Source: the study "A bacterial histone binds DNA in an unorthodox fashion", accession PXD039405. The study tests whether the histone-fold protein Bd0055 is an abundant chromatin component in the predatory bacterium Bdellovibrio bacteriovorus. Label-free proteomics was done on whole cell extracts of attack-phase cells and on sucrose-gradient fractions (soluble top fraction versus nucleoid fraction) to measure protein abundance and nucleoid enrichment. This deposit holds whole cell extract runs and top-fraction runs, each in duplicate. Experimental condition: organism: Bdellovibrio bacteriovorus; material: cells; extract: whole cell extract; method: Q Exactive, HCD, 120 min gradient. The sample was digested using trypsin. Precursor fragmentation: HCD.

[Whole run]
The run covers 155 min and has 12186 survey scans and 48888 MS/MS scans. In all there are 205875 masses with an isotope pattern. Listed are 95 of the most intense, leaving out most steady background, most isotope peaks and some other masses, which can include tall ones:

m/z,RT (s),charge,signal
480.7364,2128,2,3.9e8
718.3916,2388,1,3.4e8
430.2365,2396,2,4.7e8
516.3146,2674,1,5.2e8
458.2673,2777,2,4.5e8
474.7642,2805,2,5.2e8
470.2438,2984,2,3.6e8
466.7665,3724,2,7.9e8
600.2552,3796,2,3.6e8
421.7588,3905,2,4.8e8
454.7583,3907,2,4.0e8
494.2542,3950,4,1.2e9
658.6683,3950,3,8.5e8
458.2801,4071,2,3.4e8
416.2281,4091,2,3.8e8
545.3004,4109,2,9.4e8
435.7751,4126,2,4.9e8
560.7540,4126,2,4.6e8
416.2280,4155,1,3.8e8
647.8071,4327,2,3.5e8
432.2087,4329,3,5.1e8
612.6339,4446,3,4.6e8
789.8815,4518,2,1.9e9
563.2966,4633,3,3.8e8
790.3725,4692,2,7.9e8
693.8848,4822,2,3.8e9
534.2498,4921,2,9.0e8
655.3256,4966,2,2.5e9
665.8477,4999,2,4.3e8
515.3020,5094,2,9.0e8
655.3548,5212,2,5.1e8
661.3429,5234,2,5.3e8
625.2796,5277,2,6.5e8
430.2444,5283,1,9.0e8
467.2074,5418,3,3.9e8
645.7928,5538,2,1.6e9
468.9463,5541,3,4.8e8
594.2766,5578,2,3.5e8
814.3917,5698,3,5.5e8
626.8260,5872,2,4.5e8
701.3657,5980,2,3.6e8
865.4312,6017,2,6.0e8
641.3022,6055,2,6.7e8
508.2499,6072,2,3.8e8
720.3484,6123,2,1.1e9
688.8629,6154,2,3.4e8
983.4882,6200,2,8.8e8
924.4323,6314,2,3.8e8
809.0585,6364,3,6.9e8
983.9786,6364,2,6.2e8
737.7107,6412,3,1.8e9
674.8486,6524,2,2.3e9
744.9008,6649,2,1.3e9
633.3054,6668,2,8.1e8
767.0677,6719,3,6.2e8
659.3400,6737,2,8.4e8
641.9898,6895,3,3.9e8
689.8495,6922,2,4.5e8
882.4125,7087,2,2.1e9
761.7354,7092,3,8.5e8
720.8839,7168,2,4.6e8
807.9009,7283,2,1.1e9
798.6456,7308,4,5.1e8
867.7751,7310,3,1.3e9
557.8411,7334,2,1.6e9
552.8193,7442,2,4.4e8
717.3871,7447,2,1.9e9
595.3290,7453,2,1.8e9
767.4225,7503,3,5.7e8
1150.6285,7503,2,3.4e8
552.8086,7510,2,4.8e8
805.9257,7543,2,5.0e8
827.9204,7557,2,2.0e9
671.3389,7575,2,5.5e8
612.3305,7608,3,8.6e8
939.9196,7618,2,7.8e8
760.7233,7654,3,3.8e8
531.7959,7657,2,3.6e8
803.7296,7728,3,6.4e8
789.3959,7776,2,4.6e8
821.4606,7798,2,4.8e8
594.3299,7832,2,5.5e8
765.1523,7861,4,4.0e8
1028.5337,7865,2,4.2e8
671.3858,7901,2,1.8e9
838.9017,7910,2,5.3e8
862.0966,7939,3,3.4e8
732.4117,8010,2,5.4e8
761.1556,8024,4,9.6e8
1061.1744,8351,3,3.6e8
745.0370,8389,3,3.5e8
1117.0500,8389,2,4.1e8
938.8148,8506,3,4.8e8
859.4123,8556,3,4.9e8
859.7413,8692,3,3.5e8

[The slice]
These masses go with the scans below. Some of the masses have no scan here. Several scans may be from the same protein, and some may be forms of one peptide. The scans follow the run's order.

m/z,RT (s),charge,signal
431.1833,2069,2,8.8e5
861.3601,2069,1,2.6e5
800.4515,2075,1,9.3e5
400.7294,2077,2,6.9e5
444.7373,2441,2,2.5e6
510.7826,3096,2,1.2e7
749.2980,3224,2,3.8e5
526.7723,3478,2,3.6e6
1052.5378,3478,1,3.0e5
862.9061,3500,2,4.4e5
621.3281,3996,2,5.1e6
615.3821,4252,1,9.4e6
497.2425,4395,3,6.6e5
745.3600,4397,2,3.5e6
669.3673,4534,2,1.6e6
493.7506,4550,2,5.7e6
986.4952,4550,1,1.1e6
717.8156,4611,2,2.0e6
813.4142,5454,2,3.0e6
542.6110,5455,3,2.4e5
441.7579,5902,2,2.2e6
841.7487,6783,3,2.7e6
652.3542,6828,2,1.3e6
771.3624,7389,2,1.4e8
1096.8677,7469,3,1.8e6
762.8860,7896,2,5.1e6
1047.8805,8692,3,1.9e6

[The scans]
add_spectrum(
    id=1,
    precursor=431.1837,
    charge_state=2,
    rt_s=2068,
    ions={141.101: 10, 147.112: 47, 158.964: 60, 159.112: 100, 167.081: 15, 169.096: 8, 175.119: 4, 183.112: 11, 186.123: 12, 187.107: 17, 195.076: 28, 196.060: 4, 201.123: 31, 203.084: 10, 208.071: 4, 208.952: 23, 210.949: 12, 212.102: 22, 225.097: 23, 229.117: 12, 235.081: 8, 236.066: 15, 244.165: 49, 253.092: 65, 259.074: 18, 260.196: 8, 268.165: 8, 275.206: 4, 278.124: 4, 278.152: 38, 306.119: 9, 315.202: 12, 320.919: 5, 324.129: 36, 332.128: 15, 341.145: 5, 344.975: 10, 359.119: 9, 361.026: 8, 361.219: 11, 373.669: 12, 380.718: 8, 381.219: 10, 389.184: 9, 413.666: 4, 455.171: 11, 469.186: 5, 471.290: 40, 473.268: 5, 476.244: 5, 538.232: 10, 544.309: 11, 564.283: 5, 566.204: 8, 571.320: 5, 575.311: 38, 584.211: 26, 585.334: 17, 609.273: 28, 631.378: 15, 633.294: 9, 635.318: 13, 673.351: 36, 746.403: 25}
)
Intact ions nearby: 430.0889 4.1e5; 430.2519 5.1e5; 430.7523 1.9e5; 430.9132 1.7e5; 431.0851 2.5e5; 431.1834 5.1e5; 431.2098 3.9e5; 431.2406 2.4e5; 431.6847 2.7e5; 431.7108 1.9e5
Annotated peaks:
147.112	y1
278.152	y2
538.232	y4
609.273	y5
373.669	y6++
253.092	b2
324.129	b3
455.171	b4
584.211	b5
389.184	y3-H2O
235.081	b2-H2O
306.119	b3-H2O
566.204	b5-H2O
225.097	a2
332.128	internal-AME
469.186	internal-HAME
ID: DHAMEMK
Assignment confidence: 99%
Alternatives: none
Protein: Uncharacterized protein (Bd1719, Q6MMB7)
Further peaks fit a co-eluting peptide: SVEASAAPK, 2+, precursor 430.23. Ions: b2 187.107, y2 244.165, y3 315.202, y5 473.268, y6 544.309, y7 673.351

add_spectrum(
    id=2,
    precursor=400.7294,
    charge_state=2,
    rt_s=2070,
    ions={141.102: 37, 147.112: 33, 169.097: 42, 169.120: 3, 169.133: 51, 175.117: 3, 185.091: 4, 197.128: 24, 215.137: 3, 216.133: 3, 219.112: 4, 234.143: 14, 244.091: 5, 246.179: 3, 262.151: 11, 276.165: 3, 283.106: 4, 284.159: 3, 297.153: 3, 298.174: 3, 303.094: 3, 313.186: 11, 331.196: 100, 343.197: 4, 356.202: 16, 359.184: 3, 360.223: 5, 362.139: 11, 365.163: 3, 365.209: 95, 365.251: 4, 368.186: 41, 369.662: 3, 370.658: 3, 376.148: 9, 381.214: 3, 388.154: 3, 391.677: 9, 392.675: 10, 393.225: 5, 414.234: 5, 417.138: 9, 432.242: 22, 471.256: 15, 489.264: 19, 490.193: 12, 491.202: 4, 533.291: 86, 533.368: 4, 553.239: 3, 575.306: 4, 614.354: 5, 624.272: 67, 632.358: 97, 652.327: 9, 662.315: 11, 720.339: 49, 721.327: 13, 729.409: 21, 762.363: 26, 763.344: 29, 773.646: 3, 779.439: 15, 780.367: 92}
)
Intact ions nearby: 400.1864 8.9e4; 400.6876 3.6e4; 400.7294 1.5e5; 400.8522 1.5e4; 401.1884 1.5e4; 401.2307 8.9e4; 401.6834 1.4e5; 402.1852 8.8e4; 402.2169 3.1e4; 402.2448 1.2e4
Annotated peaks:
147.112	y1
234.143	y2
331.196	y3
432.242	y4
533.291	y5
632.358	y6
729.409	y7
365.209	y7++
169.097	b2
216.133	y2-H2O
313.186	y3-H2O
414.234	y4-H2O
614.354	y6-H2O
356.202	y7-H2O++
141.102	a2
169.133	internal-PV-CO
185.091	internal-PS
197.128	internal-PV
298.174	internal-PVT
ID: APVTTPSK
Assignment confidence: 99%
Alternatives: none
Protein: Lipoprotein (Bd3199, Q6MIF9)

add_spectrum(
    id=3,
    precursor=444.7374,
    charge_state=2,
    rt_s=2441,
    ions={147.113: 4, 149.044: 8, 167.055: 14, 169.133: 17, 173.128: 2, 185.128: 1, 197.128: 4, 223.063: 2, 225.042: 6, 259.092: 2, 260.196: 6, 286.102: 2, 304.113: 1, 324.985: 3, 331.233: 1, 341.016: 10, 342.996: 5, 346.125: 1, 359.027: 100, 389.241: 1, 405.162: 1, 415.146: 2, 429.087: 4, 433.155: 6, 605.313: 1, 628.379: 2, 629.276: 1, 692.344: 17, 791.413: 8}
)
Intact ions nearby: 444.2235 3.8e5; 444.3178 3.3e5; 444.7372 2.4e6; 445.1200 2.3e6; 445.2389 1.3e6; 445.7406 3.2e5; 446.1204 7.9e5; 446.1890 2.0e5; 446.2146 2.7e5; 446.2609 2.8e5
Annotated peaks:
147.113	y1
260.196	y2
389.241	y3
605.313	y5
692.344	y6
791.413	y7
197.128	b2
629.276	b6
169.133	a2
286.102	internal-SSE-H2O
304.113	internal-SSE
346.125	internal-SEE
433.155	internal-SSEE
ID: PVSSEEIK
Assignment confidence: 90%
Alternatives: none

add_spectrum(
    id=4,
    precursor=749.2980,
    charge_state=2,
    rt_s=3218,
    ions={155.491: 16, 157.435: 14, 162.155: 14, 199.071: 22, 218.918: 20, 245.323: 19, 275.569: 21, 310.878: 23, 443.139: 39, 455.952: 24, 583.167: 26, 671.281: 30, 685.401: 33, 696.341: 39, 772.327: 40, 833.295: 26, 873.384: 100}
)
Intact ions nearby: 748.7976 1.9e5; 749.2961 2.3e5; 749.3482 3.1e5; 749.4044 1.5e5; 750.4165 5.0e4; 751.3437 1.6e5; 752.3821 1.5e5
Annotated peaks:
671.281	y5
772.327	y6
873.384	y7
443.139	b4-H2O
ID: EDDTYTTYNSC[+57.0215]K via the M+1 peak
Assignment confidence: 90%
Alternatives: none
Protein: Fibrinogen C-terminal domain-containing protein (Bd2579, Q6MK34)

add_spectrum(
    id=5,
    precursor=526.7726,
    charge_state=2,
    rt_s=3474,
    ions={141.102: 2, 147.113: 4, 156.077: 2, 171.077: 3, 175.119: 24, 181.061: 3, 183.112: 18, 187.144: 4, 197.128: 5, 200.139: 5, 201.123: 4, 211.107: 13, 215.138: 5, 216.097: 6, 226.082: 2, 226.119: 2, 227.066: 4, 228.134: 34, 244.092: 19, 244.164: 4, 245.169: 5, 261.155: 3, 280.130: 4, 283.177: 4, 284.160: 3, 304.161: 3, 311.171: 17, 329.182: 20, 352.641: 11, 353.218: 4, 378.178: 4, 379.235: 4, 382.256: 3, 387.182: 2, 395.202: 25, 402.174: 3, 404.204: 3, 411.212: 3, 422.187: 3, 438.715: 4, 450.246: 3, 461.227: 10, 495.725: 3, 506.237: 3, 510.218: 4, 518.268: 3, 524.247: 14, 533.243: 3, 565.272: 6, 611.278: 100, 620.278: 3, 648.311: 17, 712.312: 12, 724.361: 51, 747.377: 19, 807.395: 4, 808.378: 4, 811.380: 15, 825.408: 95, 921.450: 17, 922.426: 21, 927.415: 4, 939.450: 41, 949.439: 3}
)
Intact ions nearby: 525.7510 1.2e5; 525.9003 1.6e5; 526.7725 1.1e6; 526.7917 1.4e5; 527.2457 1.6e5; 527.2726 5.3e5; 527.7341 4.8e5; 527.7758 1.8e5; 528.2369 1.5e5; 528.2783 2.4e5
Annotated peaks:
175.119	y1
395.202	y3
524.247	y4
611.278	y5
724.361	y6
825.408	y7
939.450	y8
228.134	b2
329.182	b3
378.178	y3-NH3
506.237	y4-H2O
807.395	y7-H2O
808.378	y7-NH3
404.204	y7-H2O++
922.426	y8-NH3
461.227	y8-H2O++
211.107	b2-NH3
311.171	b3-H2O
200.139	a2
183.112	internal-LS-H2O
187.144	internal-TL-CO
197.128	internal-TL-H2O
201.123	internal-LS
215.138	internal-TL
216.097	internal-NT
ID: INTLSEGYR
Assignment confidence: 99%
Alternatives: none
Protein: Fibrinogen C-terminal domain-containing protein (Bd2579, Q6MK34)

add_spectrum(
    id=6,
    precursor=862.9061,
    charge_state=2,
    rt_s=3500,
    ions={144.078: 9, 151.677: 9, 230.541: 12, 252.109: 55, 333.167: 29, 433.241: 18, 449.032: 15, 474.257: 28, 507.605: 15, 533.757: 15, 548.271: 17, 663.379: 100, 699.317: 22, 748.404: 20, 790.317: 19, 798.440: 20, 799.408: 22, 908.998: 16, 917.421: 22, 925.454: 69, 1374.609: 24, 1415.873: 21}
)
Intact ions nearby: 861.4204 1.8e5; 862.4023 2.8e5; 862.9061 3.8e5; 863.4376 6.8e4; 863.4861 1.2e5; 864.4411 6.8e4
Annotated peaks:
433.241	y4
548.271	y5
252.109	b2
699.317	b7
917.421	b9
333.167	b3-H2O
ID: HNVAGGYFASTADAQSK via the M+1 peak
Assignment confidence: 90%
Alternatives: none
Protein: Fibrinogen C-terminal domain-containing protein (Bd2579, Q6MK34)

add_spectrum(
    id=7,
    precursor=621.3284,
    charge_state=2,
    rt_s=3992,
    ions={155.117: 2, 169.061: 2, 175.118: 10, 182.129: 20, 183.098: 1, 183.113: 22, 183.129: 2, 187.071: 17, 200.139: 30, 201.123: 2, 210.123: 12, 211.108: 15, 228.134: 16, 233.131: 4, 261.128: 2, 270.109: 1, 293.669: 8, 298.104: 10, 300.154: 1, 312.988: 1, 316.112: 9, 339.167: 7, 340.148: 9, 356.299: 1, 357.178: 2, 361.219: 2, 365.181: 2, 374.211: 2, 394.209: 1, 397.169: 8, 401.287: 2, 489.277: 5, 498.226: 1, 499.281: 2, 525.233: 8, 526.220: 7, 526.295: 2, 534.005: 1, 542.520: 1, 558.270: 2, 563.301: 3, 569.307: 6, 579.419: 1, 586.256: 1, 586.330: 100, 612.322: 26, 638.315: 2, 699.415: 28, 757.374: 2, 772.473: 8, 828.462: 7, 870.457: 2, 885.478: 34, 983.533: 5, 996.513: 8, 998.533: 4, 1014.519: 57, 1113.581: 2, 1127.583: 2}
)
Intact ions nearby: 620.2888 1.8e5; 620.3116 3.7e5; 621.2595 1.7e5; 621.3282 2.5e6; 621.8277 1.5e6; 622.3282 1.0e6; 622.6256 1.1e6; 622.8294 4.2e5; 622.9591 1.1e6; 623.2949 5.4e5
Annotated peaks:
175.118	y1
361.219	y3
489.277	y5
586.330	y6
293.669	y6++
699.415	y7
828.462	y8
885.478	y9
1014.519	y10
1113.581	y11
228.134	b2
357.178	b3
569.307	y6-NH3
996.513	y10-H2O
210.123	b2-H2O
211.108	b2-NH3
339.167	b3-H2O
340.148	b3-NH3
397.169	b4-NH3
525.233	b5-H2O
526.220	b5-NH3
638.315	b6-H2O
200.139	a2
612.322	precursor-H2O++
169.061	internal-EG-H2O
187.071	internal-EG
298.104	internal-EGE-H2O
300.154	internal-GEL
316.112	internal-EGE
ID: QVEGELPGASVR
Assignment confidence: 99%
Alternatives: none
Protein: ABC-type multidrug transport system substrate-binding protein (Bd1770, Q6MM72)

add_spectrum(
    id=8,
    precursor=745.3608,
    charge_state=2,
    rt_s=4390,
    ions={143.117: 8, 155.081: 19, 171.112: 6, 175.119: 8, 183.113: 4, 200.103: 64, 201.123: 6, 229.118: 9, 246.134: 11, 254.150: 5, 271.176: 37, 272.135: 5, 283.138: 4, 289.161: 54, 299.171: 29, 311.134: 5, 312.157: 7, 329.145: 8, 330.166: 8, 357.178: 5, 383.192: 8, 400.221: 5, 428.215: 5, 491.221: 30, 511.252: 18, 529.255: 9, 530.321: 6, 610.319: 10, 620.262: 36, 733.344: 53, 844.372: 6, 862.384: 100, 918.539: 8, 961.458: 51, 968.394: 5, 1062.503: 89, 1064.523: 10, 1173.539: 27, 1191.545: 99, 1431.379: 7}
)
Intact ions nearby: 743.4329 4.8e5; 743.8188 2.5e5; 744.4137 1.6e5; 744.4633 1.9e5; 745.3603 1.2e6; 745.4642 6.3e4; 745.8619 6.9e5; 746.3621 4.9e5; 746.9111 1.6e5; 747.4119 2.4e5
Annotated peaks:
175.119	y1
289.161	y2
491.221	y4
620.262	y5
733.344	y6
862.384	y7
961.458	y8
1062.503	y9
1191.545	y10
200.103	b3
299.171	b4
428.215	b5
529.255	b6
272.135	y2-NH3
844.372	y7-H2O
1173.539	y10-H2O
511.252	b6-H2O
610.319	b7-H2O
271.176	a4
400.221	a5
143.117	internal-AV-CO
171.112	internal-AV
183.113	internal-TV-H2O
201.123	internal-TV
229.118	internal-VE
312.157	internal-VET-H2O
330.166	internal-VET
357.178	internal-GAVE
ID: AGAVETVELESDNR
Assignment confidence: 99%
Alternatives: none
Protein: ABC-type multidrug transport system substrate-binding protein (Bd1770, Q6MM72)

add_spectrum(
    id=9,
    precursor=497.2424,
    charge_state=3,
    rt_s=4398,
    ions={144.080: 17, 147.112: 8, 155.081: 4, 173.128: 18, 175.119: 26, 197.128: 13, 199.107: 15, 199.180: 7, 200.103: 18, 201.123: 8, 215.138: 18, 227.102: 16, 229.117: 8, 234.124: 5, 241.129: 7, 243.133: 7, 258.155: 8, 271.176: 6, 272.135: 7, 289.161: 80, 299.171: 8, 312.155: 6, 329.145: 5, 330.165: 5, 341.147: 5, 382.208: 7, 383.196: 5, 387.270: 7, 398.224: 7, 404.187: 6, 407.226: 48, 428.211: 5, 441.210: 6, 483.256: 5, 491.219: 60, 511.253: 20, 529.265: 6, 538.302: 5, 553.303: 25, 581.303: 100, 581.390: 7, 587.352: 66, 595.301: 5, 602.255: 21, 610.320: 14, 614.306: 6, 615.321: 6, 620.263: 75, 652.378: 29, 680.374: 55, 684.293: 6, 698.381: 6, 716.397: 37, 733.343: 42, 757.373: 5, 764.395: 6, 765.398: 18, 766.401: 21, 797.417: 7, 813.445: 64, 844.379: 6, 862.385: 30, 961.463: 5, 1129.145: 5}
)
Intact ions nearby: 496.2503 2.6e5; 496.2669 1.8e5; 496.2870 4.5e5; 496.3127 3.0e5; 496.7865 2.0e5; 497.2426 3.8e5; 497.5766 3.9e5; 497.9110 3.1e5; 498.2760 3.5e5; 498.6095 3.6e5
The same neutral mass as scan 8, at another charge and at about the same time. Shared peaks include scan 8's b6, y1, y2, y4, y5, y6, y7 and y8.
Annotated peaks:
175.119	y1
289.161	y2
404.187	y3
491.219	y4
620.263	y5
733.343	y6
862.385	y7
961.463	y8
200.103	b3
299.171	b4
428.211	b5
529.265	b6
757.373	b8
272.135	y2-NH3
602.255	y5-H2O
844.379	y7-H2O
511.253	b6-H2O
610.320	b7-H2O
271.176	a4
312.155	internal-VET-H2O
330.165	internal-VET
ID: AGAVETVELESDNR
Assignment confidence: 99%
Alternatives: none
Protein: ABC-type multidrug transport system substrate-binding protein (Bd1770, Q6MM72)

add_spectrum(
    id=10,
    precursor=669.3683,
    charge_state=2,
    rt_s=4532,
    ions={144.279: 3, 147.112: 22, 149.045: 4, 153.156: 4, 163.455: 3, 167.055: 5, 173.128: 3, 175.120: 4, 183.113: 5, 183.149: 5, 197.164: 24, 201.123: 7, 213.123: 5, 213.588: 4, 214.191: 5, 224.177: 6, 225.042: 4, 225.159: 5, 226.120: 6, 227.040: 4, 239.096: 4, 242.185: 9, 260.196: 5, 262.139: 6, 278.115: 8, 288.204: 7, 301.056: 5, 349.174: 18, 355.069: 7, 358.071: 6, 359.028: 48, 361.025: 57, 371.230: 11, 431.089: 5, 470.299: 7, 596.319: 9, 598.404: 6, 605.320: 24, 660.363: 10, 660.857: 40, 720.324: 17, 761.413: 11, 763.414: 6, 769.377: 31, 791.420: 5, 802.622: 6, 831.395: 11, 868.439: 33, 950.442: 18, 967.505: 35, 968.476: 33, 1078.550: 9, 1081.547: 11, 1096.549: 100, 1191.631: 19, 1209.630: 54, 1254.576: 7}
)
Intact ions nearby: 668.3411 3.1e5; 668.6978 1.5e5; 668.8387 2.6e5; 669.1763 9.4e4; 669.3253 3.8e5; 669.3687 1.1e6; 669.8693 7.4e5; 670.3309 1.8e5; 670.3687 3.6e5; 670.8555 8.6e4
Annotated peaks:
147.112	y1
967.505	y8
1096.549	y9
1209.630	y10
605.320	y10++
242.185	b2
371.230	b3
1191.631	b10
596.319	b10++
1078.550	y9-H2O
224.177	b2-H2O
225.159	b2-NH3
214.191	a2
660.363	precursor-H2O++
660.857	precursor-NH3++
173.128	internal-LS-CO
183.113	internal-LS-H2O
201.123	internal-LS
ID: KIENTYLSLEK
Assignment confidence: 25%
Alternatives: none
Protein: Uncharacterized protein (LMANV2_60117, A0AAQ1P0B2, Leptospira interrogans), if the peptide is right

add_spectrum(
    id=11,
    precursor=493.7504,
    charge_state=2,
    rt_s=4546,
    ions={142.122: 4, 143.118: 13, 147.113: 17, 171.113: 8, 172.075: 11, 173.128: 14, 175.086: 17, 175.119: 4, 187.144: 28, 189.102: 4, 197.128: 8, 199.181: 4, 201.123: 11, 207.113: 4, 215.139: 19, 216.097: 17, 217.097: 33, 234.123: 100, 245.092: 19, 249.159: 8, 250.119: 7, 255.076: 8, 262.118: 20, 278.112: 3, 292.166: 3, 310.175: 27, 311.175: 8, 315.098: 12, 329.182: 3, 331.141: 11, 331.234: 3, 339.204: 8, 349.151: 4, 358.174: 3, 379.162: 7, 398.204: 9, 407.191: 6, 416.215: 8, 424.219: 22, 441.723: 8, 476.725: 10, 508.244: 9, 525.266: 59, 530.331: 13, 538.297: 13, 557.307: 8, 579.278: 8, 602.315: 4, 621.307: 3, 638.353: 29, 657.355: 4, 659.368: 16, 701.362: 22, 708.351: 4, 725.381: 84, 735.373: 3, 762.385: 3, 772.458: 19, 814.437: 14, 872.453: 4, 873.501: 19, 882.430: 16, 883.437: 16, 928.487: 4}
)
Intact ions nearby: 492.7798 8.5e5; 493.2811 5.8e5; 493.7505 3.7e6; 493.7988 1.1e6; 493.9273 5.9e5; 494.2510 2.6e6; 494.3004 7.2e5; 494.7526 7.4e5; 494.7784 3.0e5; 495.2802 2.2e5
Annotated peaks:
147.113	y1
310.175	y2
424.219	y3
525.266	y4
638.353	y5
725.381	y6
872.453	y7
262.118	b2
349.151	b3
292.166	y2-H2O
407.191	y3-NH3
508.244	y4-NH3
708.351	y6-NH3
245.092	b2-NH3
331.141	b3-H2O
234.123	a2
173.128	internal-SI-CO
201.123	internal-SI
216.097	internal-TN
250.119	internal-NY-CO
278.112	internal-NY
329.182	internal-ITN
379.162	internal-TNY
416.215	internal-SITN
ID: NFSITNYK
Assignment confidence: 99%
Alternatives: none
Protein: Lipoprotein (Bd3199, Q6MIF9)
Further peaks fit a co-eluting peptide: ITLEAQALK, 2+, precursor 493.80. Ions: b2 215.139, y3 331.234, y5 530.331, y6 659.368, y7 772.458, y8 873.501

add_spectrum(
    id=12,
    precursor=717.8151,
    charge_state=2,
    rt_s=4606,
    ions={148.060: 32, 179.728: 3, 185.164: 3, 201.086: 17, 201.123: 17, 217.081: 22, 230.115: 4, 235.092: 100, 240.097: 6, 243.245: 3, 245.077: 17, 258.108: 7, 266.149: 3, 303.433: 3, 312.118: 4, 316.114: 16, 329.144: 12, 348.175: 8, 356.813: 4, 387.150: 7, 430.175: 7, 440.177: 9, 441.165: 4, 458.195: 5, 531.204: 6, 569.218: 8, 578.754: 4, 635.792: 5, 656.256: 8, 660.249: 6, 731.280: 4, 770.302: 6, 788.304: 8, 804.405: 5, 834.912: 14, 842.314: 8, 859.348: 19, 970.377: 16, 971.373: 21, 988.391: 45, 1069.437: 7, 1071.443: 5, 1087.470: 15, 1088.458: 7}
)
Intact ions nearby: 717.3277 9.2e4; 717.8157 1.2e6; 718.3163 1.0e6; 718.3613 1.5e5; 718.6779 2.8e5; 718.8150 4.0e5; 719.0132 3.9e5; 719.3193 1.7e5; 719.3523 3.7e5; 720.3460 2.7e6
Annotated peaks:
148.060	y1
235.092	y2
348.175	y3
258.108	b2
329.144	b3
458.195	b4
788.304	b7
859.348	b8
988.391	b9
1087.470	b10
217.081	y2-H2O
1088.458	y10-H2O
240.097	b2-H2O
312.118	b3-NH3
440.177	b4-H2O
441.165	b4-NH3
569.218	b5-NH3
656.256	b6-NH3
770.302	b7-H2O
842.314	b8-NH3
970.377	b9-H2O
971.373	b9-NH3
1069.437	b10-H2O
230.115	a2
201.086	internal-EA
201.123	internal-IS
316.114	internal-DAE
ID: QEAEQSDAEVISE
Assignment confidence: 99%
Alternatives: none
Protein: Lipoprotein (Bd3199, Q6MIF9)

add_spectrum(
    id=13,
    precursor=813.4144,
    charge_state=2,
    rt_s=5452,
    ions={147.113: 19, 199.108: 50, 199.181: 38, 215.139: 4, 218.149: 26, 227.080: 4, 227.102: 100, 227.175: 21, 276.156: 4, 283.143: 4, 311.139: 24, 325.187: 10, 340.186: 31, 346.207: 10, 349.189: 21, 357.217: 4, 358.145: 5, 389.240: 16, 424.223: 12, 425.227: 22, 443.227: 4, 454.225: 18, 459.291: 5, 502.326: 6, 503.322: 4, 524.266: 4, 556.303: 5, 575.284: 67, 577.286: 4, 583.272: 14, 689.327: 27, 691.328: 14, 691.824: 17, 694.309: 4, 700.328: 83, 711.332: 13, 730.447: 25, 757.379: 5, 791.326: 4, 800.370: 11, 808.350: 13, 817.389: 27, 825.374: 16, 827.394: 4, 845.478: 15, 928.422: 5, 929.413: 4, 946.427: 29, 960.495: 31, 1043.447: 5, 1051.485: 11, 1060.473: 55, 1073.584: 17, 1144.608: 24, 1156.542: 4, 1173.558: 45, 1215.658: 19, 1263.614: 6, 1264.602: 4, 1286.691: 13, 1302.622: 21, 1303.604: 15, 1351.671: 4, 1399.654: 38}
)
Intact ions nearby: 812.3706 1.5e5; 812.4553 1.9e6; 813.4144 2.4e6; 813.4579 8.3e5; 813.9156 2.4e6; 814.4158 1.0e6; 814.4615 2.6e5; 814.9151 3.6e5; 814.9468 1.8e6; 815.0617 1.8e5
Annotated peaks:
147.113	y1
218.149	y2
349.189	y3
575.284	y5
689.327	y6
817.389	y7
946.427	y8
1060.473	y9
1173.558	y10
1399.654	y12
700.328	y12++
227.175	b2
928.422	y8-H2O
1043.447	y9-NH3
691.328	y12-H2O++
199.181	a2
199.108	internal-PE-CO
227.102	internal-PE
340.186	internal-LPE
358.145	internal-PEM
583.272	internal-PELNE
711.332	internal-PELNEQ
691.824	y12-H2O++ M+1
ID: ILPELNEQNPEMAK
Assignment confidence: 99%
Alternatives: none
Protein: ABC-type multidrug transport system substrate-binding protein (Bd1770, Q6MM72)

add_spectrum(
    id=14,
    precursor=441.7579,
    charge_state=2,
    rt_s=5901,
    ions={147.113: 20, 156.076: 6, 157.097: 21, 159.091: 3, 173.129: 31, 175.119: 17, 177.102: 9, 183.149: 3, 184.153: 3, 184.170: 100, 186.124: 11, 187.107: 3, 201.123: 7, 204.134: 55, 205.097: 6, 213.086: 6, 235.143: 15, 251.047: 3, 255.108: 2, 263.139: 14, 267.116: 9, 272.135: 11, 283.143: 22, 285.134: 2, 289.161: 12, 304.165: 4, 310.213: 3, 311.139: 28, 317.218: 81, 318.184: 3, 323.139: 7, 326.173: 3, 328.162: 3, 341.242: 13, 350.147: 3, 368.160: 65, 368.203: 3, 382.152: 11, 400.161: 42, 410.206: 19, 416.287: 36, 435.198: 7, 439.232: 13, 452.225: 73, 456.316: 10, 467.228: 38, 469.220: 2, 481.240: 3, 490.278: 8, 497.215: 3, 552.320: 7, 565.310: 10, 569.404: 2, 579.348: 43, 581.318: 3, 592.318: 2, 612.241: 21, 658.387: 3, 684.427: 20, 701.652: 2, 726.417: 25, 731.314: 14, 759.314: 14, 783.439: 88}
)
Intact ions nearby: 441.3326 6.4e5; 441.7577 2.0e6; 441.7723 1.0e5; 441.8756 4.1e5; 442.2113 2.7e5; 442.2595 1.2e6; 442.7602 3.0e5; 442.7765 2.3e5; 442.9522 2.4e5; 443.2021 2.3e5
Annotated peaks:
147.113	y1
204.134	y2
317.218	y3
416.287	y4
579.348	y5
726.417	y6
783.439	y7
157.097	b2
304.165	b3
467.228	b4
186.124	y2-H2O
187.107	y2-NH3
439.232	a4
368.160	internal-GFY
410.206	internal-FYV
ID: VGFYVLGK
Assignment confidence: 99%
Alternatives: none
Protein: ABC-type multidrug transport system substrate-binding protein (Bd1770, Q6MM72)

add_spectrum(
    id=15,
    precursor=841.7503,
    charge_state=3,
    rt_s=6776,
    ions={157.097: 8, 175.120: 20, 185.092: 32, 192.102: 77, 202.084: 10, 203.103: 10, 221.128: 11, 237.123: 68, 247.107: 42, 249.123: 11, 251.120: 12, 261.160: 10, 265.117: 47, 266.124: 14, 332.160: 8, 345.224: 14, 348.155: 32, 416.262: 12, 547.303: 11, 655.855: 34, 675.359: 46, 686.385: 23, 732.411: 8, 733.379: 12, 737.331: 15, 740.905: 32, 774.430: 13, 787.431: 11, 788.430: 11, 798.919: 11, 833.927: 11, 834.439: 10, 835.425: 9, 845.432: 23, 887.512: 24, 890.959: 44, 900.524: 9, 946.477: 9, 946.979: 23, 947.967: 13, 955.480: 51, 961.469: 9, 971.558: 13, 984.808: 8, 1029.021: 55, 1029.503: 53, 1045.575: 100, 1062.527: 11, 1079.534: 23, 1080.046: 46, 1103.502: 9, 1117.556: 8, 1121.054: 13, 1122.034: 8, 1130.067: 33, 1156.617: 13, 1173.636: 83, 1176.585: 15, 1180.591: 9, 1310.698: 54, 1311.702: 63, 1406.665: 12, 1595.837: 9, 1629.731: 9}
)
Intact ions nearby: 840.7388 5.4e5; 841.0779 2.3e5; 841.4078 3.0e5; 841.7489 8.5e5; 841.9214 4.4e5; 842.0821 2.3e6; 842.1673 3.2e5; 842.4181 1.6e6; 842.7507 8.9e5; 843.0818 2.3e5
Annotated peaks:
175.120	y1
345.224	y3
416.262	y4
547.303	y5
675.359	y6
774.430	y7
887.512	y8
1045.575	y10
1173.636	y11
1310.698	y12
655.855	y12++
740.905	y14++
1595.837	y15
833.927	y16++
890.959	y17++
955.480	y18++
1029.021	y19++
1079.534	y20++
1130.067	y21++
1180.591	y22++
265.117	b2
1156.617	y11-NH3
946.477	y18-H2O++
946.979	y18-NH3++
1121.054	y21-H2O++
247.107	b2-H2O
348.155	b3-H2O
237.123	a2
185.092	internal-TT-H2O
203.103	internal-TT
221.128	internal-TF-CO
249.123	internal-TF
266.124	internal-HQ
1311.702	y12 M+1
ID: YTTTFENADGIHQGTLVQMAGLR
Assignment confidence: 99%
Alternatives: none
Protein: ABC-type multidrug transport system substrate-binding protein (Bd1770, Q6MM72)

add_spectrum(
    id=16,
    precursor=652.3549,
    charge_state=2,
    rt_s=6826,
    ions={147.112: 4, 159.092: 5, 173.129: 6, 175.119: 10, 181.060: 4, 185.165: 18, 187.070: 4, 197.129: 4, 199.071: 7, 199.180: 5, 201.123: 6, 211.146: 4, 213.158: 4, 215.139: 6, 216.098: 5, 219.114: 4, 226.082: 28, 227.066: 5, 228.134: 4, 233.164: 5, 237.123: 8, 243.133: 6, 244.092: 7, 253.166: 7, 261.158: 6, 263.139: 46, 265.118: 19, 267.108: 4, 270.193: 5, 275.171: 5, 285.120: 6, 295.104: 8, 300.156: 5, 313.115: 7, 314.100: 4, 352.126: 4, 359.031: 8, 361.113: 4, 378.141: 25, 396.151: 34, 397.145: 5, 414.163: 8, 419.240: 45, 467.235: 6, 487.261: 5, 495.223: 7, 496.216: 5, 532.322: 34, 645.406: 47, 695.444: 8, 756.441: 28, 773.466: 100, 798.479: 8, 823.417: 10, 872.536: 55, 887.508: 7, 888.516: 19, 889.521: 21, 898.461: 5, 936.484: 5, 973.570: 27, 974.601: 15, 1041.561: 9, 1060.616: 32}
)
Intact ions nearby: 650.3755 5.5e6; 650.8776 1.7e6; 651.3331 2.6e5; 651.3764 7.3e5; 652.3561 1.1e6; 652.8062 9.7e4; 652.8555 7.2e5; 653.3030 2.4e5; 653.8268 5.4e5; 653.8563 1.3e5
Annotated peaks:
263.139	y2
419.240	y3
532.322	y4
645.406	y5
773.466	y6
872.536	y7
973.570	y8
1060.616	y9
244.092	b2
1041.561	b9
756.441	y6-NH3
226.082	b2-H2O
227.066	b2-NH3
313.115	b3-H2O
314.100	b3-NH3
414.163	b4-H2O
216.098	a2
173.129	internal-TV-CO
201.123	internal-TV
228.134	internal-VQ
270.193	internal-IR
ID: ENSTVQLIRPF
Assignment confidence: 99%
Alternatives: none
Protein: ABC-type multidrug transport system substrate-binding protein (Bd1770, Q6MM72)

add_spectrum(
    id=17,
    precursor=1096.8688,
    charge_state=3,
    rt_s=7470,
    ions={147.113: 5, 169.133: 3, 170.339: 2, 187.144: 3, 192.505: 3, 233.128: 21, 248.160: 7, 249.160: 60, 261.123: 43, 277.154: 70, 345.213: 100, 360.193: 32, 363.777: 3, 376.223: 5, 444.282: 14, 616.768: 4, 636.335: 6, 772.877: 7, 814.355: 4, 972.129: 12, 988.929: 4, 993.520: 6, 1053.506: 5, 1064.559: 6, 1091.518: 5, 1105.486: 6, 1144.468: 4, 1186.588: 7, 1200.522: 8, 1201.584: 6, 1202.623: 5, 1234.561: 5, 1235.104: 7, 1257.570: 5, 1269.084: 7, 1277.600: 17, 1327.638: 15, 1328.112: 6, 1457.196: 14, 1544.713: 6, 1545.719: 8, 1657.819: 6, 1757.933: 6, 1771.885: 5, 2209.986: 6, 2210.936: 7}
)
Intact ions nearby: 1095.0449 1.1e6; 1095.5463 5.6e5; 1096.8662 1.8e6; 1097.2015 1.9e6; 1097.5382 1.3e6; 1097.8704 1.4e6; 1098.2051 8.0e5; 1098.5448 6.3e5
Annotated peaks:
147.113	y1
248.160	y2
345.213	y3
444.282	y4
993.520	y9
1064.559	y10
1544.713	y14
772.877	y14++
1657.819	y15
1277.600	y23++
1457.196	y26++
277.154	b2
376.223	b3
636.335	b5
1269.084	y23-NH3++
249.160	a2
233.128	internal-PY-CO
261.123	internal-PY
360.193	internal-YVP
1545.719	y14 M+1
ID: IYVPYVSTQGSC[+57.0215]YIIDNNHASSDLFVPTK
Assignment confidence: 90%
Alternatives: none
Protein: Fibrinogen C-terminal domain-containing protein (Bd2579, Q6MK34)

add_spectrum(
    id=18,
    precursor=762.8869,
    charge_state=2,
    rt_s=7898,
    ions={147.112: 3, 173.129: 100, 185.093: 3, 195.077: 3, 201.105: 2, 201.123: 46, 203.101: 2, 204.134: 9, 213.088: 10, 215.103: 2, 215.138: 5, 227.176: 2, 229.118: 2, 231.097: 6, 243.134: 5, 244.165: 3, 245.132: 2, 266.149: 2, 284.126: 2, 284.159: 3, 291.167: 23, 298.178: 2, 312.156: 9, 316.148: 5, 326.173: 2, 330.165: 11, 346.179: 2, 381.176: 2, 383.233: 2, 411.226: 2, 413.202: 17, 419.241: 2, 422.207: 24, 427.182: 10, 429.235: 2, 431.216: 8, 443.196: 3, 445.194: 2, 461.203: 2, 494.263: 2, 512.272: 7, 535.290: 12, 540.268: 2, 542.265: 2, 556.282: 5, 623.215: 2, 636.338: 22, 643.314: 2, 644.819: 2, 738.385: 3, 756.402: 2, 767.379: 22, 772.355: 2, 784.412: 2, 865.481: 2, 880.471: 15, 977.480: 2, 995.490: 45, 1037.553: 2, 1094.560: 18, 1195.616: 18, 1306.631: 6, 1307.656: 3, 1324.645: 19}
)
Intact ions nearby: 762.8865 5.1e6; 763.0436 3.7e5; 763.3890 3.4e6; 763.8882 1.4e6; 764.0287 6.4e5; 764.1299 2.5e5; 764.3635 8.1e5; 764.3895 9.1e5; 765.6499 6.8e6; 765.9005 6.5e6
Annotated peaks:
147.112	y1
204.134	y2
291.167	y3
422.207	y4
535.290	y5
636.338	y6
767.379	y7
880.471	y8
995.490	y9
1094.560	y10
1195.616	y11
1324.645	y12
201.123	b2
330.165	b3
431.216	b4
977.480	y9-H2O
1306.631	y12-H2O
312.156	b3-H2O
413.202	b4-H2O
512.272	b5-H2O
173.129	a2
203.101	internal-ET-CO
213.088	internal-ET-H2O
215.103	internal-VD
215.138	internal-TL
229.118	internal-DL
231.097	internal-ET
243.134	internal-IE
245.132	internal-LM
316.148	internal-TVD
346.179	internal-LMT
429.235	internal-TVDL
445.194	internal-ETVD
461.203	internal-DLMT
ID: SIETVDLMTLMSGK
Assignment confidence: 99%
Alternatives: none
Protein: ABC-type multidrug transport system substrate-binding protein (Bd1770, Q6MM72)

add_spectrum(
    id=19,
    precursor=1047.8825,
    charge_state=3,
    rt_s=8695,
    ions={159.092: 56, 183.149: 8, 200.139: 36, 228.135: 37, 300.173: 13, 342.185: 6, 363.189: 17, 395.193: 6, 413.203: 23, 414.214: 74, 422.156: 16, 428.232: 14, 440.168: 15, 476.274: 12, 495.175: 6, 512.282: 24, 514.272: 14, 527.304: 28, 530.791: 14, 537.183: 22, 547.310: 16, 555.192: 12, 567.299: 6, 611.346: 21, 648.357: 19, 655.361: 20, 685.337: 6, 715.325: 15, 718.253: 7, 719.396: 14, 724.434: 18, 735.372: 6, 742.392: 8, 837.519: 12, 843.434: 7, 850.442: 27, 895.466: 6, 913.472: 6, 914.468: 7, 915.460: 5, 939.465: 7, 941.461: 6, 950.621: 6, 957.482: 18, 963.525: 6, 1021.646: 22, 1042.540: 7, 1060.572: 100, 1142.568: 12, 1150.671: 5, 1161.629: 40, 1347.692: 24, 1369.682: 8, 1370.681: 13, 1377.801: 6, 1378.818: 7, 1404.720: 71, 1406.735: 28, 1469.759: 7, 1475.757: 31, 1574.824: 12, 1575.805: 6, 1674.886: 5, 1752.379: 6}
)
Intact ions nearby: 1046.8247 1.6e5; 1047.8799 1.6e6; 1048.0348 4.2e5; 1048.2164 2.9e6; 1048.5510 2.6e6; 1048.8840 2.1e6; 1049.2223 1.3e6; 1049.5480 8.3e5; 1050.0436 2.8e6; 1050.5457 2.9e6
Annotated peaks:
363.189	y3
476.274	y4
547.310	y5
648.357	y6
719.396	y7
850.442	y8
963.525	y9
1060.572	y10
530.791	y10++
1161.629	y11
1347.692	y12
1404.720	y13
1475.757	y14
1574.824	y15
228.135	b2
414.214	b3
527.304	b4
655.361	b5
742.392	b6
843.434	b7
957.482	b8
1369.682	b12
939.465	b8-H2O
200.139	a2
300.173	internal-IW
342.185	internal-PIM
413.203	internal-PLSD
428.232	internal-WLQ
514.272	internal-PIMAT
611.346	internal-PLSDVV
159.092	imm(W)
1370.681	b12 M+1
ID: NIWLQSTNPLSDVVVAGWTPIMATAITDK
Assignment confidence: 99%
Alternatives: none
Protein: Fibrinogen C-terminal domain-containing protein (Bd2579, Q6MK34)

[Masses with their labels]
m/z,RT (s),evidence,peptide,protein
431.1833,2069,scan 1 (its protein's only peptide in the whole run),DHAMEMK,Uncharacterized protein (Q6MMB7) (rests on one peptide)
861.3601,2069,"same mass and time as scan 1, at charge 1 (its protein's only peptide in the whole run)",DHAMEMK,Uncharacterized protein (Q6MMB7) (rests on one peptide)
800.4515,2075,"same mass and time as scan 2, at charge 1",APVTTPSK,Lipoprotein (Q6MIF9)
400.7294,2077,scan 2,APVTTPSK,Lipoprotein (Q6MIF9)
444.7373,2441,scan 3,PVSSEEIK,-
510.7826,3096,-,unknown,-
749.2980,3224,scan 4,EDDTYTTYNSC[+57.0215]K via the M+1 peak,Fibrinogen C-terminal domain-containing protein (Q6MK34)
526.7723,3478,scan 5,INTLSEGYR,Fibrinogen C-terminal domain-containing protein (Q6MK34)
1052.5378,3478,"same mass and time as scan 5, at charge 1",INTLSEGYR,Fibrinogen C-terminal domain-containing protein (Q6MK34)
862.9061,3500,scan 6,HNVAGGYFASTADAQSK via the M+1 peak,Fibrinogen C-terminal domain-containing protein (Q6MK34)
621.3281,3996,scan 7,QVEGELPGASVR,ABC-type multidrug transport system substrate-binding protein (Q6MM72)
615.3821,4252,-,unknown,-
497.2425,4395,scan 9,AGAVETVELESDNR,ABC-type multidrug transport system substrate-binding protein (Q6MM72)
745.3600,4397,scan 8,AGAVETVELESDNR,ABC-type multidrug transport system substrate-binding protein (Q6MM72)
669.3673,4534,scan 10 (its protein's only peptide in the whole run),KIENTYLSLEK (only a guess),"Uncharacterized protein (A0AAQ1P0B2), if the peptide is right (rests on one peptide)"
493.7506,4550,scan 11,NFSITNYK,Lipoprotein (Q6MIF9)
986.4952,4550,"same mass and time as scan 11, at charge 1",NFSITNYK,Lipoprotein (Q6MIF9)
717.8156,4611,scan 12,QEAEQSDAEVISE,Lipoprotein (Q6MIF9)
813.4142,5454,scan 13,ILPELNEQNPEMAK,ABC-type multidrug transport system substrate-binding protein (Q6MM72)
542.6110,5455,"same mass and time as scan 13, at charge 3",ILPELNEQNPEMAK,ABC-type multidrug transport system substrate-binding protein (Q6MM72)
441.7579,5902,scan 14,VGFYVLGK,ABC-type multidrug transport system substrate-binding protein (Q6MM72)
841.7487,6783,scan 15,YTTTFENADGIHQGTLVQMAGLR,ABC-type multidrug transport system substrate-binding protein (Q6MM72)
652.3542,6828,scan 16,ENSTVQLIRPF,ABC-type multidrug transport system substrate-binding protein (Q6MM72)
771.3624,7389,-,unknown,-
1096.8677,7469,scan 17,IYVPYVSTQGSC[+57.0215]YIIDNNHASSDLFVPTK,Fibrinogen C-terminal domain-containing protein (Q6MK34)
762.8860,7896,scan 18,SIETVDLMTLMSGK,ABC-type multidrug transport system substrate-binding protein (Q6MM72)
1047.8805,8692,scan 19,NIWLQSTNPLSDVVVAGWTPIMATAITDK,Fibrinogen C-terminal domain-containing protein (Q6MK34)

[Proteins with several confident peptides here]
- Scans 2, 11 and 12: 3 peptides of Lipoprotein (Bd3199, Q6MIF9). These scans cover residues 80-87 and 114-134 of its 134 residues.
- Scans 4, 5, 6, 17 and 19: 5 peptides of Fibrinogen C-terminal domain-containing protein (Bd2579, Q6MK34). These scans cover residues 18-26, 35-63, 137-153, 191-219 and 287-298 of its 488 residues.
- Scans 7, 8, 9, 13, 14, 15, 16 and 18: 7 peptides of ABC-type multidrug transport system substrate-binding protein (Bd1770, Q6MM72). These scans cover residues 44-80, 83-90, 97-107, 134-147, 230-243 and 265-276 of its 317 residues.